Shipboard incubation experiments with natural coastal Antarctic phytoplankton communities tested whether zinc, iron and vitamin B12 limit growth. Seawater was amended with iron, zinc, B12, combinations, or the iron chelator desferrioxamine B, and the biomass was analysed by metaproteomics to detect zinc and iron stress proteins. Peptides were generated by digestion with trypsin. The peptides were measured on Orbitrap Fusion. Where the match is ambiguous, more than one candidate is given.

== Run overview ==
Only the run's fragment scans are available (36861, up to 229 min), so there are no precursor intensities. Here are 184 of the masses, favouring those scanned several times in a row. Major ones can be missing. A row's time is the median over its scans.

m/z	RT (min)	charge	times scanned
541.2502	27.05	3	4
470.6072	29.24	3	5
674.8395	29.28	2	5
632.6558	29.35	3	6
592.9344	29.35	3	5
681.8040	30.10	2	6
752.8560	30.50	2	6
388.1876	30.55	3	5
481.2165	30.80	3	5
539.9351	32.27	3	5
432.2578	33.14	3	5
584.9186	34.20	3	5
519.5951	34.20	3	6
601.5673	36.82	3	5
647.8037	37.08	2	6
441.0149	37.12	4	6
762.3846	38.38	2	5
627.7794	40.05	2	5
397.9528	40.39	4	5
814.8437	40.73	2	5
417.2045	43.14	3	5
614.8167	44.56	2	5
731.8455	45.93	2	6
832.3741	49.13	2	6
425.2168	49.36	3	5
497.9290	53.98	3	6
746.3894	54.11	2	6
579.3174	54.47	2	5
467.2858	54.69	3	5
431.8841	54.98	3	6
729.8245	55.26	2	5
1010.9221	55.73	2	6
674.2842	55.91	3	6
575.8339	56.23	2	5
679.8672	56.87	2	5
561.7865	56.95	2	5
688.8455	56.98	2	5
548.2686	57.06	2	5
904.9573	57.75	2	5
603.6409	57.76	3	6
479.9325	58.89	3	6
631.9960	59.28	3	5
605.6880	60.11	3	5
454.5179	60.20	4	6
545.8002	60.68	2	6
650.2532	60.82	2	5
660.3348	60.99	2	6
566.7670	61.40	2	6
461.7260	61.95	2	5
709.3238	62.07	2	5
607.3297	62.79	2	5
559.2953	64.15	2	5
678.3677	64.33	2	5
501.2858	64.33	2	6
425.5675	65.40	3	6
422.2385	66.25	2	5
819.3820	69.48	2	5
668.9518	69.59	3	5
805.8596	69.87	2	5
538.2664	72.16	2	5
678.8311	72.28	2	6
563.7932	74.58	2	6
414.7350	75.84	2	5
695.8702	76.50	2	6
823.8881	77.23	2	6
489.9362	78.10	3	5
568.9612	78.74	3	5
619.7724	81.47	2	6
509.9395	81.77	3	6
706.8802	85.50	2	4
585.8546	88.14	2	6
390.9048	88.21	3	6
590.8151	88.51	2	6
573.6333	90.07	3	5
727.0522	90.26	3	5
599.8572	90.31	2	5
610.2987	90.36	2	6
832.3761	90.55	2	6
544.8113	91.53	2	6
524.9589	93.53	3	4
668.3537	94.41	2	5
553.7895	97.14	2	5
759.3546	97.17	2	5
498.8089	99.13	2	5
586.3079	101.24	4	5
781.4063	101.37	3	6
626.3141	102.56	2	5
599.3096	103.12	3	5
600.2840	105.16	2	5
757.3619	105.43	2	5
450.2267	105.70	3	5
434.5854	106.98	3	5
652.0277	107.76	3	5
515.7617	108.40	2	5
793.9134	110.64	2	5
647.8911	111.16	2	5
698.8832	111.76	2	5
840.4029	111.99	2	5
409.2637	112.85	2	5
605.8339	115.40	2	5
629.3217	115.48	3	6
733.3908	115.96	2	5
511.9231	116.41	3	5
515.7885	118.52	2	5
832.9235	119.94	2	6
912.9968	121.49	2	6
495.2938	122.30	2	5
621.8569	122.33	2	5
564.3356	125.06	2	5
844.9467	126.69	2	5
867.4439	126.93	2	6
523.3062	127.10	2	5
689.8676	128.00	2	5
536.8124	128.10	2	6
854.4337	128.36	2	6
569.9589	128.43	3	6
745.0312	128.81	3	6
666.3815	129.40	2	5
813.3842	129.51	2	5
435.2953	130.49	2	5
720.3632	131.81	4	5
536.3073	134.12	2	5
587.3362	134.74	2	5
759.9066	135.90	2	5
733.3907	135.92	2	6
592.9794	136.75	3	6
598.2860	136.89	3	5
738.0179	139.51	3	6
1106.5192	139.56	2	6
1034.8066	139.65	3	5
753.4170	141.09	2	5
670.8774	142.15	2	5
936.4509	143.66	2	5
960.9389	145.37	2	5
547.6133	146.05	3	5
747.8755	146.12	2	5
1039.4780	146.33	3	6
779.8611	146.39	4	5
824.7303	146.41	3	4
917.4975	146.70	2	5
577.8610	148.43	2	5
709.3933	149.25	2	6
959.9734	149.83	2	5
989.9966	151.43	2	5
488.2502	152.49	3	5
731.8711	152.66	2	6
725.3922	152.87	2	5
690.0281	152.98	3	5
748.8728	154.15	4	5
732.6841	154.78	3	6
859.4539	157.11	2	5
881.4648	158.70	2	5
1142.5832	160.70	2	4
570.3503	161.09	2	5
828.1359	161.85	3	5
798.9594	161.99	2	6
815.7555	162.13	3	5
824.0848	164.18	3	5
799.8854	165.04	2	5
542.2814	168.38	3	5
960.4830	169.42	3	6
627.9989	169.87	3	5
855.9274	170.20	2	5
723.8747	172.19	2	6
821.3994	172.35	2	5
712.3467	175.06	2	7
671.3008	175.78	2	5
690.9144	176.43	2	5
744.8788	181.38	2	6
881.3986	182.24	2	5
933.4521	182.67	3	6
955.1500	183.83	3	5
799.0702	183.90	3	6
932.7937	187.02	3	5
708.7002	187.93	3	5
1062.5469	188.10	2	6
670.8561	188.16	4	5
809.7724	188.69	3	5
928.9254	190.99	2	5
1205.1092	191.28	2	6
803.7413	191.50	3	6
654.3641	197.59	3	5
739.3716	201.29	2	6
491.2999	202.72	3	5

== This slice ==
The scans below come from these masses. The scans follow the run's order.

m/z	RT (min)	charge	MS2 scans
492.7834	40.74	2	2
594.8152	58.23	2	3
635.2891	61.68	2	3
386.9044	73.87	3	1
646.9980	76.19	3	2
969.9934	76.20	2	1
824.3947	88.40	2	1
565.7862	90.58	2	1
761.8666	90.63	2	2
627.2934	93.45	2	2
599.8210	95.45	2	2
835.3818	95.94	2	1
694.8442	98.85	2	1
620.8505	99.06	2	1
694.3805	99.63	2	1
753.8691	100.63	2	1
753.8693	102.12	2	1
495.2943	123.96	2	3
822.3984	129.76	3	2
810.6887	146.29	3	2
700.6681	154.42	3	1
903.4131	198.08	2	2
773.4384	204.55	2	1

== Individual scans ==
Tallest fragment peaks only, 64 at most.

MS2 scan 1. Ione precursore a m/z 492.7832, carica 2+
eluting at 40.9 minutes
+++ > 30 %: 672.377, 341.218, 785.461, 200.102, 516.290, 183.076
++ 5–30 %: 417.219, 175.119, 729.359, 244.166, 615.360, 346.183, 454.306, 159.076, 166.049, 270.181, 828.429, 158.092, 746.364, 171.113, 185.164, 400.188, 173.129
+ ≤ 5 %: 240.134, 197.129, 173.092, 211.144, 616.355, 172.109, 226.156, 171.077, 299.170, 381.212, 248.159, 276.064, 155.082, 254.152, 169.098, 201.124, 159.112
Top hit: AQIGVVAGGGR [0.99]
Peak annotations: 158.092 y1-NH3, 171.113 int(IG), 172.109 a2, 175.119 y1, 183.076 b2-NH3, 200.102 b2, 270.181 int(IGV), 299.170 int(QIG), 346.183 y4, 417.219 y5, 516.290 y6, 615.360 y7, 672.377 y8, 785.461 y9

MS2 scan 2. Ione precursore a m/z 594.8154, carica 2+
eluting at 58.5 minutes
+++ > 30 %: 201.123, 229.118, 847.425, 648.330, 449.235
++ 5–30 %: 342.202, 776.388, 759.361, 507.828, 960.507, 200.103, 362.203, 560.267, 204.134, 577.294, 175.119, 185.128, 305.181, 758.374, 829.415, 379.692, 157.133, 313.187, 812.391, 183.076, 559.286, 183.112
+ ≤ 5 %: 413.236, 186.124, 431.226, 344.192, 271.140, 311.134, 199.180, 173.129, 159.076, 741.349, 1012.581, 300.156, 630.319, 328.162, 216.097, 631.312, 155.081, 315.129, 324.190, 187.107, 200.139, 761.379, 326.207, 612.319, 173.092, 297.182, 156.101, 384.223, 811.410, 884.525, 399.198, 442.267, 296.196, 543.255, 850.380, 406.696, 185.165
Top hit: unidentified

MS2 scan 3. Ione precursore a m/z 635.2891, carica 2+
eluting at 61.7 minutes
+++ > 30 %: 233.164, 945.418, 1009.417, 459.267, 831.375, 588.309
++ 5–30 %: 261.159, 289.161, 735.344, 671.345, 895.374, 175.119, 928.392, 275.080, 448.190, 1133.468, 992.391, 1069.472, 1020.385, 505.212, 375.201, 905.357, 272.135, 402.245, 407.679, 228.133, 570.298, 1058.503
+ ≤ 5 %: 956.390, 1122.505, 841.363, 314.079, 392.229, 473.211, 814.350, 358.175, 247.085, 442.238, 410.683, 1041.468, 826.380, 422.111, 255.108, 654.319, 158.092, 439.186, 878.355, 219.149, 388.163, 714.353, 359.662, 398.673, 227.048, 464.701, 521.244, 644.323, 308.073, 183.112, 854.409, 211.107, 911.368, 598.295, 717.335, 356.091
Top hit: FLNC(+57.02)M(+15.99)EGINR [0.99]
Peak annotations: 158.092 y1-NH3, 175.119 y1, 228.133 int(LN), 233.164 a2, 247.085 int(NC(+57.02)-CO), 261.159 b2, 272.135 y2-NH3, 275.080 int(NC(+57.02)), 289.161 y2, 308.073 int(C(+57.02)M(+15.99)), 358.175 b3-NH3, 359.662 y6-NH3^2, 375.201 b3, 388.163 int(LNC(+57.02)), 402.245 y3, 439.186 y7-H2O^2, 442.238 y4-NH3, 448.190 y7^2, 459.267 y4, 473.211 y8-CH4SO^2, 505.212 y8^2, 570.298 y5-H2O, 588.309 y5, 671.345 y6-CH4SO, 717.335 y6-H2O, 735.344 y6, 831.375 y7-CH4SO, 878.355 y7-NH3, 895.374 y7, 945.418 y8-CH4SO, 992.391 y8-NH3, 1009.417 y8, 1058.503 y9-CH4SO, 1122.505 y9

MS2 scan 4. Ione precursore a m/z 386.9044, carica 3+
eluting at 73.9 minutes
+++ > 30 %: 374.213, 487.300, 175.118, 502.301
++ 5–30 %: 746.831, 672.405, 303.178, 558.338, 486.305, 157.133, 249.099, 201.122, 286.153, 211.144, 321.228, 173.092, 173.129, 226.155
Top hit: KPLYVALAQR [0.99]
Peak annotations: 175.118 y1, 211.144 int(PL), 226.155 b2, 286.153 y2-NH3, 303.178 y2, 321.228 b3-H2O, 374.213 y3, 487.300 y4, 502.301 b4, 558.338 y5, 672.405 b6

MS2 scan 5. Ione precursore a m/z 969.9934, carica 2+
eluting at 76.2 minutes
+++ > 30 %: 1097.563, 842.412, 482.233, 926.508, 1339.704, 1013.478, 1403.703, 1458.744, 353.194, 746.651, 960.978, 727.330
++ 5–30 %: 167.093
Top hit: SVGHTFNVGNPNNNIQVK [0.60]
Peak annotations: 482.233 b5, 842.412 b8, 926.508 y8, 960.978 precursor-H2O^2, 1013.478 b10, 1097.563 y10

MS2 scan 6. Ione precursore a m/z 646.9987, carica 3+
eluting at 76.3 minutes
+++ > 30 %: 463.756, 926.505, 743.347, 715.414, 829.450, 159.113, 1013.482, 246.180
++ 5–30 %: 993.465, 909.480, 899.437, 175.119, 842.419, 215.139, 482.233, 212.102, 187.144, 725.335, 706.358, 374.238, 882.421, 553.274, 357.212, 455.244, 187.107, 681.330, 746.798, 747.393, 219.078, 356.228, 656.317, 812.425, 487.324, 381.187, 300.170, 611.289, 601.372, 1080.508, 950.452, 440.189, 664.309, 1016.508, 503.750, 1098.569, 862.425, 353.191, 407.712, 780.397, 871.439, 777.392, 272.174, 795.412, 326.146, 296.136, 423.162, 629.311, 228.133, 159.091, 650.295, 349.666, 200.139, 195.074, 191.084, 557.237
Top hit: SVGHTFNVGNPNNNIQVK [0.99]
Peak annotations: 159.113 a2, 187.107 b2, 200.139 int(NI-CO), 212.102 int(NP), 228.133 int(NI), 246.180 y2, 296.136 int(GHT), 326.146 int(NPN), 353.191 a4, 356.228 y3-H2O, 357.212 y3-NH3, 374.238 y3, 381.187 b4, 440.189 int(NPNN), 455.244 y8-NH3^2, 463.756 y8^2, 482.233 b5, 487.324 y4, 553.274 int(PNNNI), 601.372 y5, 611.289 b6-H2O, 629.311 b6, 681.330 int(PNNNIQ), 715.414 y6, 725.335 b7-H2O, 743.347 b7, 812.425 y7-NH3, 829.450 y7, 842.419 b8, 871.439 a9, 882.421 b9-NH3, 899.437 b9, 909.480 y8-NH3, 926.505 y8, 1013.482 b10

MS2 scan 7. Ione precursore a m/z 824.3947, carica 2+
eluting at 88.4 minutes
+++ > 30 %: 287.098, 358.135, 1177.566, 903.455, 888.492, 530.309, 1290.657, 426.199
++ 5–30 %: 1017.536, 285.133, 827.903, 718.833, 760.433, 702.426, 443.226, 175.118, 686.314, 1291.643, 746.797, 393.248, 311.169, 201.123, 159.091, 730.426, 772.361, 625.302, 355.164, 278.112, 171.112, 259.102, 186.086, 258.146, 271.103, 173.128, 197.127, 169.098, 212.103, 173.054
Top hit: DGNALC(+57.02)EGTTVHFVK [0.99]
Peak annotations: 173.054 b2, 173.128 int(TV-CO), 186.086 int(NA), 201.123 int(TV), 259.102 a3, 285.133 int(HF), 287.098 b3, 358.135 b4, 393.248 y3, 530.309 y4, 730.426 y6, 888.492 y8, 1017.536 y9, 1177.566 y10, 1290.657 y11

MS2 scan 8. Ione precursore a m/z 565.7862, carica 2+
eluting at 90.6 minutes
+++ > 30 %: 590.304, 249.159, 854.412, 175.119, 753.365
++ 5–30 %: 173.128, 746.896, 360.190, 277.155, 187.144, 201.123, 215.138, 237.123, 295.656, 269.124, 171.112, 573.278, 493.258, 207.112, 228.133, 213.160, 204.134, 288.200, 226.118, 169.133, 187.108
Top hit: LYTYQLC(+71.04)R [0.35]; else LYTYQIC(+71.04)R [0.35]
Peak annotations, assuming the first: 175.119 y1, 249.159 a2, 277.155 b2, 295.656 y4^2, 360.190 b3-H2O, 573.278 y4-NH3, 590.304 y4, 753.365 y5, 854.412 y6

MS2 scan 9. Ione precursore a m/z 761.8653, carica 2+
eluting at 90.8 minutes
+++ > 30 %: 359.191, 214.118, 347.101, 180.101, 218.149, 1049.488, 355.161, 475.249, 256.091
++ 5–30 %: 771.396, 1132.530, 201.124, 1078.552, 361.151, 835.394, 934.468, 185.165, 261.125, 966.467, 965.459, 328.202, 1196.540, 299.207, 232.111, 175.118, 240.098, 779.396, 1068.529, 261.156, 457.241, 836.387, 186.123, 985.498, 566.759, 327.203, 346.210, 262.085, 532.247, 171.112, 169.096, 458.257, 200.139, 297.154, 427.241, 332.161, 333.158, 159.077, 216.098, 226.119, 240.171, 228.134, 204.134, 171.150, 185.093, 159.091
Top hit: GGVIM(+15.99)DVM(+15.99)NVEQAK [0.99]
Peak annotations: 186.123 a3, 200.139 y2-H2O, 201.124 y2-NH3, 214.118 b3, 218.149 y2, 299.207 a4, 327.203 b4, 346.210 y3, 361.151 int(VM(+15.99)N), 457.241 y4-H2O, 475.249 y4, 771.396 y7-CH4SO, 835.394 y7, 934.468 y8, 985.498 y9-CH4SO, 1049.488 y9, 1132.530 y10-CH4SO, 1196.540 y10

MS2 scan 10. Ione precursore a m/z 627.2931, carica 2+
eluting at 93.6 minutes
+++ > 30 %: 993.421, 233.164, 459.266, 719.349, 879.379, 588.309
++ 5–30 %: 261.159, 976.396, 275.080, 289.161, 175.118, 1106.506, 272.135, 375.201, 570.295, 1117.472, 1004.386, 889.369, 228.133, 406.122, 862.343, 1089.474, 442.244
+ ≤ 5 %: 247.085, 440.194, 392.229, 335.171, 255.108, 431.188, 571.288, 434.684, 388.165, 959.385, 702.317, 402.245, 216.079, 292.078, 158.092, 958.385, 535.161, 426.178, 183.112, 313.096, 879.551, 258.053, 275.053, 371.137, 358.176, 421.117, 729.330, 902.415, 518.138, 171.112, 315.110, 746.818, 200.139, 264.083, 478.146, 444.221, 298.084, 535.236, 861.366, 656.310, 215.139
Relative to scan 3, this peptide measures about 15.99 Da lighter. Shared peaks include that scan's b2, b3, y1, y2, y3, y4 and y5. Shifted by that mass, divided by the ion's charge: scan 3's y6 to 719.349, y7 to 879.379, y7^2 to 440.194, y8 to 993.421, y9 to 1106.506.
Top hit: FLNC(+57.02)MEGINR [0.99]
Peak annotations: 158.092 y1-NH3, 171.112 int(GI), 175.118 y1, 200.139 int(LN-CO), 228.133 int(LN), 233.164 a2, 247.085 int(NC(+57.02)-CO), 261.159 b2, 264.083 int(C(+57.02)M-CO), 272.135 y2-NH3, 275.080 int(NC(+57.02)), 289.161 y2, 292.078 int(C(+57.02)M), 358.176 b3-NH3, 375.201 b3, 388.165 int(LNC(+57.02)), 402.245 y3, 406.122 int(NC(+57.02)M), 421.117 int(C(+57.02)ME), 431.188 y7-H2O^2, 440.194 y7^2, 442.244 y4-NH3, 459.266 y4, 535.161 int(NC(+57.02)ME), 535.236 b4, 570.295 y5-H2O, 588.309 y5, 702.317 y6-NH3, 719.349 y6, 861.366 y7-H2O, 879.379 y7, 976.396 y8-NH3, 993.421 y8, 1089.474 y9-NH3, 1106.506 y9

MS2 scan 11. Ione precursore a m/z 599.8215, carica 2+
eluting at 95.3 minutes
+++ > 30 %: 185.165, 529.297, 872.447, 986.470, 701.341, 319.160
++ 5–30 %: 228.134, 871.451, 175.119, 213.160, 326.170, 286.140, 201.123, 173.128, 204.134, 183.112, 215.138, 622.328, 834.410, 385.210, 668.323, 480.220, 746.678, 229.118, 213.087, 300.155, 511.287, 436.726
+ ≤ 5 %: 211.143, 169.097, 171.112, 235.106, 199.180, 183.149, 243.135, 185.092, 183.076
Top hit: VIDGLGDPIDGK [0.99]
Peak annotations: 171.112 int(GL), 183.149 int(PI-CO), 185.092 int(DP-CO), 185.165 a2, 201.123 int(ID-CO), 204.134 y2, 211.143 int(PI), 213.087 int(DP), 213.160 b2, 228.134 int(GLG), 229.118 int(ID), 286.140 int(IDG), 319.160 y3, 326.170 int(DPI), 385.210 b4, 511.287 y5-H2O, 529.297 y5, 701.341 y7, 871.451 y9, 986.470 y10

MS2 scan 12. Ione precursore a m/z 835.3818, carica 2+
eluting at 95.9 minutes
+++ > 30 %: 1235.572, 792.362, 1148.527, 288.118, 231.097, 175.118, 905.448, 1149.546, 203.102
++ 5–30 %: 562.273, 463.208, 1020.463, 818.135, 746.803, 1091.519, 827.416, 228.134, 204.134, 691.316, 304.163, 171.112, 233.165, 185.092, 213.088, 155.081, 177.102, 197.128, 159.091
Top hit: TEGFSGADITEVC(+57.02)QR [0.99]
Peak annotations: 175.118 y1, 203.102 a2, 213.088 b2-H2O, 231.097 b2, 288.118 b3, 463.208 y3, 562.273 y4, 691.316 y5, 792.362 y6, 905.448 y7, 1020.463 y8, 1091.519 y9, 1148.527 y10, 1235.572 y11

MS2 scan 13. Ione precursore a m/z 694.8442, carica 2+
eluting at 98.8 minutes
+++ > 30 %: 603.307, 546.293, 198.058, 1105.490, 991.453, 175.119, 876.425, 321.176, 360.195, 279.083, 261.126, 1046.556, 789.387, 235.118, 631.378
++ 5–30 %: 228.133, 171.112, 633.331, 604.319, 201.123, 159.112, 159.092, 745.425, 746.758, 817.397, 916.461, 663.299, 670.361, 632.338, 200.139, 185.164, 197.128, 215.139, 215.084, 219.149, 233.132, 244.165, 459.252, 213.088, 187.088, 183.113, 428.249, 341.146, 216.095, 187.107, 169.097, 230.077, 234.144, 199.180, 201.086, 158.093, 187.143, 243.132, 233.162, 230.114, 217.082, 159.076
Top hit: LGLNDSWGPGASSK [0.99]
Peak annotations: 159.092 immonium W, 171.112 b2, 234.144 y2, 321.176 y3, 603.307 y7, 789.387 y8, 876.425 y9, 991.453 y10, 1105.490 y11

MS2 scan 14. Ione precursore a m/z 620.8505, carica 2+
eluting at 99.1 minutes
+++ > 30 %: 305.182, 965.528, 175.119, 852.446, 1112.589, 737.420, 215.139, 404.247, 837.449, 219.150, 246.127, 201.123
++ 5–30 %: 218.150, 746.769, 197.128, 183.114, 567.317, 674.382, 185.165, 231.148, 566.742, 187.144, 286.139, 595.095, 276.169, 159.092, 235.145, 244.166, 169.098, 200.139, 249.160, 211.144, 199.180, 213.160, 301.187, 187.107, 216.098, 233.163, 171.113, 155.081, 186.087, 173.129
Top hit: KFLDGIYVSAK [0.99]
Peak annotations: 169.098 int(VS-H2O), 171.113 int(GI), 187.107 int(VS), 200.139 y2-H2O, 201.123 y2-NH3, 218.150 y2, 276.169 b2, 286.139 int(LDG), 305.182 y3, 404.247 y4, 567.317 y5, 674.382 b6, 737.420 y7, 837.449 b7, 852.446 y8, 965.528 y9, 1112.589 y10

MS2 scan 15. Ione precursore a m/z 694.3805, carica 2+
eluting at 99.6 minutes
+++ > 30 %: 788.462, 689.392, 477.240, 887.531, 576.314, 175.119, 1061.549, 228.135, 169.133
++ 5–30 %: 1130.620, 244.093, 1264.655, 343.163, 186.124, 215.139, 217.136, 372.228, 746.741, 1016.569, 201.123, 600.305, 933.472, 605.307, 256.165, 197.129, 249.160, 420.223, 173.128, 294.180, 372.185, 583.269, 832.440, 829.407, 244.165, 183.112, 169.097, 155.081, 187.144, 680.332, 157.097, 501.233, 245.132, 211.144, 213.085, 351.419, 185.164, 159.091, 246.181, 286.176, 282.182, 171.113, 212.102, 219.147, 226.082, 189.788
Top hit: SGINEVVLVGGSTR [0.99]
Peak annotations: 157.097 int(VG), 171.113 int(GI), 175.119 y1, 226.082 int(NE-H2O), 228.135 int(IN), 244.093 int(NE), 343.163 int(NEV), 372.185 b4, 420.223 y4, 477.240 y5, 501.233 b5, 576.314 y6, 583.269 b6-NH3, 600.305 b6, 689.392 y7, 788.462 y8, 887.531 y9, 1016.569 y10, 1130.620 y11

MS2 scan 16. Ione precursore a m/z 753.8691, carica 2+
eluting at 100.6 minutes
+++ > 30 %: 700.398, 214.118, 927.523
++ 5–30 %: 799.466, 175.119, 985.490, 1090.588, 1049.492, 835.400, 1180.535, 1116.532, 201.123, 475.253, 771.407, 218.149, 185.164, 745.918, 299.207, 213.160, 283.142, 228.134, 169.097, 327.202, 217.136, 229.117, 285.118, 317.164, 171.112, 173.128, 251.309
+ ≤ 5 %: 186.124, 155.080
Relative to scan 9, the neutral mass is about 15.99 Da lighter. Shared peaks include scan 9's b3, b4, y2, y4, y7 and y9. Shifted by that mass: that scan's y10 to 1180.535.
Top hit: GGVIMDVM(+15.99)NVEQAK [0.90]
Peak annotations: 186.124 a3, 201.123 y2-NH3, 214.118 b3, 218.149 y2, 299.207 a4, 327.202 b4, 475.253 y4, 835.400 y7, 985.490 y9-CH4SO, 1049.492 y9, 1116.532 y10-CH4SO, 1180.535 y10

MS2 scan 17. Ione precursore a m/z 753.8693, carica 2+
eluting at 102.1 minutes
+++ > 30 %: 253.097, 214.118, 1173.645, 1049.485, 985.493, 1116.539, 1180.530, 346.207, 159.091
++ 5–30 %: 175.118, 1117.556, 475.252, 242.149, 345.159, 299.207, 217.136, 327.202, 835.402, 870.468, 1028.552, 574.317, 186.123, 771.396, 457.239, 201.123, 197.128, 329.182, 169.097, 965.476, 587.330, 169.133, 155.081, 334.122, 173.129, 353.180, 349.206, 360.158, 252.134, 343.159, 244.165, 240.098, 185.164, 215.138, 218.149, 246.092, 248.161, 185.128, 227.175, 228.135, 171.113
Same precursor as scan 16. Shared peaks include that scan's b3, b4, y2, y4, y7, y9 and y10.
Top hit: GGVIMDVM(+15.99)NVEQAK [0.99]
Peak annotations: 186.123 a3, 201.123 y2-NH3, 214.118 b3, 218.149 y2, 299.207 a4, 327.202 b4, 329.182 y3-NH3, 343.159 int(NVE), 346.207 y3, 360.158 int(IMD), 457.239 y4-H2O, 475.252 y4, 574.317 y5, 771.396 y7-CH4SO, 835.402 y7, 870.468 y8-CH4SO, 985.493 y9-CH4SO, 1049.485 y9, 1116.539 y10-CH4SO, 1180.530 y10

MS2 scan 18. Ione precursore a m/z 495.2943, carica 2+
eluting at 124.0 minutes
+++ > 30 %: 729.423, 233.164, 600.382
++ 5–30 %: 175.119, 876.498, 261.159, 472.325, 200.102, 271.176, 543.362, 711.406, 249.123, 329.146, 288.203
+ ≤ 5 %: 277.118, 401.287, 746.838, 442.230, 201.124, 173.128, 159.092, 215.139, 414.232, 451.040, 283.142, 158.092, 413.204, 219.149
Top hit: IFEGAALLR [0.99]
Peak annotations: 158.092 y1-NH3, 175.119 y1, 200.102 int(GAA), 233.164 a2, 249.123 int(FE-CO), 261.159 b2, 271.176 y2-NH3, 277.118 int(FE), 288.203 y2, 329.146 int(EGAA), 401.287 y3, 472.325 y4, 543.362 y5, 600.382 y6, 729.423 y7, 876.498 y8

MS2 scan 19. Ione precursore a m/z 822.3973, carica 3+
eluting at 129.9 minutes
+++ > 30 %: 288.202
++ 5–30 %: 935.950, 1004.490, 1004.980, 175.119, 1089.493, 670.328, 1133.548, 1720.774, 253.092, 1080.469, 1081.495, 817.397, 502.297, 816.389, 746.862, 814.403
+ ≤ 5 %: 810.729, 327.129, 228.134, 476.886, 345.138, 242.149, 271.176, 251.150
Top hit: not identified

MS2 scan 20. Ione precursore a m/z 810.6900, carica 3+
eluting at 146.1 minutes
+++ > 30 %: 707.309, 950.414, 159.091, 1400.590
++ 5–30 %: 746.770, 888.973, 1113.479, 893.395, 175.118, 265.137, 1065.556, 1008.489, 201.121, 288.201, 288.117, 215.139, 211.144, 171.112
Top hit: LTDAPC(+57.02)C(+57.02)LVTGEYGWSANMER [0.90]
Peak annotations: 159.091 immonium W, 175.118 y1, 201.121 int(VT), 215.139 b2, 288.117 int(TDA), 707.309 y6, 893.395 y7, 950.414 y8, 1113.479 y9, 1400.590 y12

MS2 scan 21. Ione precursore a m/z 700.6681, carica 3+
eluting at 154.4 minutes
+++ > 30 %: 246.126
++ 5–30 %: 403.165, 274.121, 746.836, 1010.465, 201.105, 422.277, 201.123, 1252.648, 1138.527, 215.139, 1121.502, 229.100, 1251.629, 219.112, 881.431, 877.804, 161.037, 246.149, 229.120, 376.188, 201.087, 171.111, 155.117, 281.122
Top hit: C(+57.02)IEVFAEIQENTEDFKK [0.90]
Peak annotations: 201.087 int(AE), 201.123 int(EV-CO), 219.112 int(FA), 229.120 int(EV), 246.126 a2, 274.121 b2, 376.188 int(EVF), 403.165 b3, 422.277 y3, 881.431 y7, 1010.465 y8, 1121.502 y9-NH3, 1138.527 y9, 1251.629 y10

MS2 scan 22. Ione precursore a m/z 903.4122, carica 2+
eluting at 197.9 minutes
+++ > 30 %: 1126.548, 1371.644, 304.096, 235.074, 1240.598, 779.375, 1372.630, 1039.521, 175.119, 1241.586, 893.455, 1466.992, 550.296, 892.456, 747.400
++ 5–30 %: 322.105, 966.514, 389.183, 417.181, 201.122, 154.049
Top hit: SM(+15.99)SIMNSFINDVFER [0.99]
Peak annotations: 175.119 y1, 201.122 int(SI), 235.074 b2, 304.096 b3-H2O, 322.105 b3, 417.181 b4-H2O, 550.296 y4, 779.375 y6, 892.456 y7, 893.455 y7+i, 1039.521 y8, 1126.548 y9, 1240.598 y10, 1371.644 y11

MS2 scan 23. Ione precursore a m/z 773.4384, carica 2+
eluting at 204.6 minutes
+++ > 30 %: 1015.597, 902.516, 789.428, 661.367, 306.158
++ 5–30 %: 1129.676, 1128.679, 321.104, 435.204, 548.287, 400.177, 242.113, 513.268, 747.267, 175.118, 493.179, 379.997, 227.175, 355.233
Top hit: GTTGTILLQLLEMR [0.99]
Peak annotations: 175.118 y1, 227.175 int(IL), 242.113 b3-H2O, 306.158 y2, 355.233 int(LLQ), 400.177 b5-H2O, 435.204 y3, 513.268 b6-H2O, 548.287 y4, 661.367 y5, 789.428 y6, 902.516 y7, 1015.597 y8, 1128.679 y9

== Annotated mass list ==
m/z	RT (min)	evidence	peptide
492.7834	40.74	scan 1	AQIGVVAGGGR
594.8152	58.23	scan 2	unknown
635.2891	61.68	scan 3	FLNC(+57.02)M(+15.99)EGINR
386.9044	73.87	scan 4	KPLYVALAQR
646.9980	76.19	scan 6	SVGHTFNVGNPNNNIQVK
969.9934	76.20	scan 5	SVGHTFNVGNPNNNIQVK (uncertain)
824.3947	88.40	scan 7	DGNALC(+57.02)EGTTVHFVK
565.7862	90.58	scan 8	LYTYQLC(+71.04)R (only a guess)
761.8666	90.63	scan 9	GGVIM(+15.99)DVM(+15.99)NVEQAK
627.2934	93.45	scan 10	FLNC(+57.02)MEGINR
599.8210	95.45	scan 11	VIDGLGDPIDGK
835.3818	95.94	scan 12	TEGFSGADITEVC(+57.02)QR
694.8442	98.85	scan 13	LGLNDSWGPGASSK
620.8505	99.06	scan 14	KFLDGIYVSAK
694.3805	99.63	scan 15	SGINEVVLVGGSTR
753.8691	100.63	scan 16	GGVIMDVM(+15.99)NVEQAK
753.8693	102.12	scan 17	GGVIMDVM(+15.99)NVEQAK
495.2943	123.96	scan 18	IFEGAALLR
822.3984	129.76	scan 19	unknown
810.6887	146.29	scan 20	LTDAPC(+57.02)C(+57.02)LVTGEYGWSANMER
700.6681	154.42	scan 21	C(+57.02)IEVFAEIQENTEDFKK
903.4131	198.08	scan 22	SM(+15.99)SIMNSFINDVFER
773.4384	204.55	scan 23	GTTGTILLQLLEMR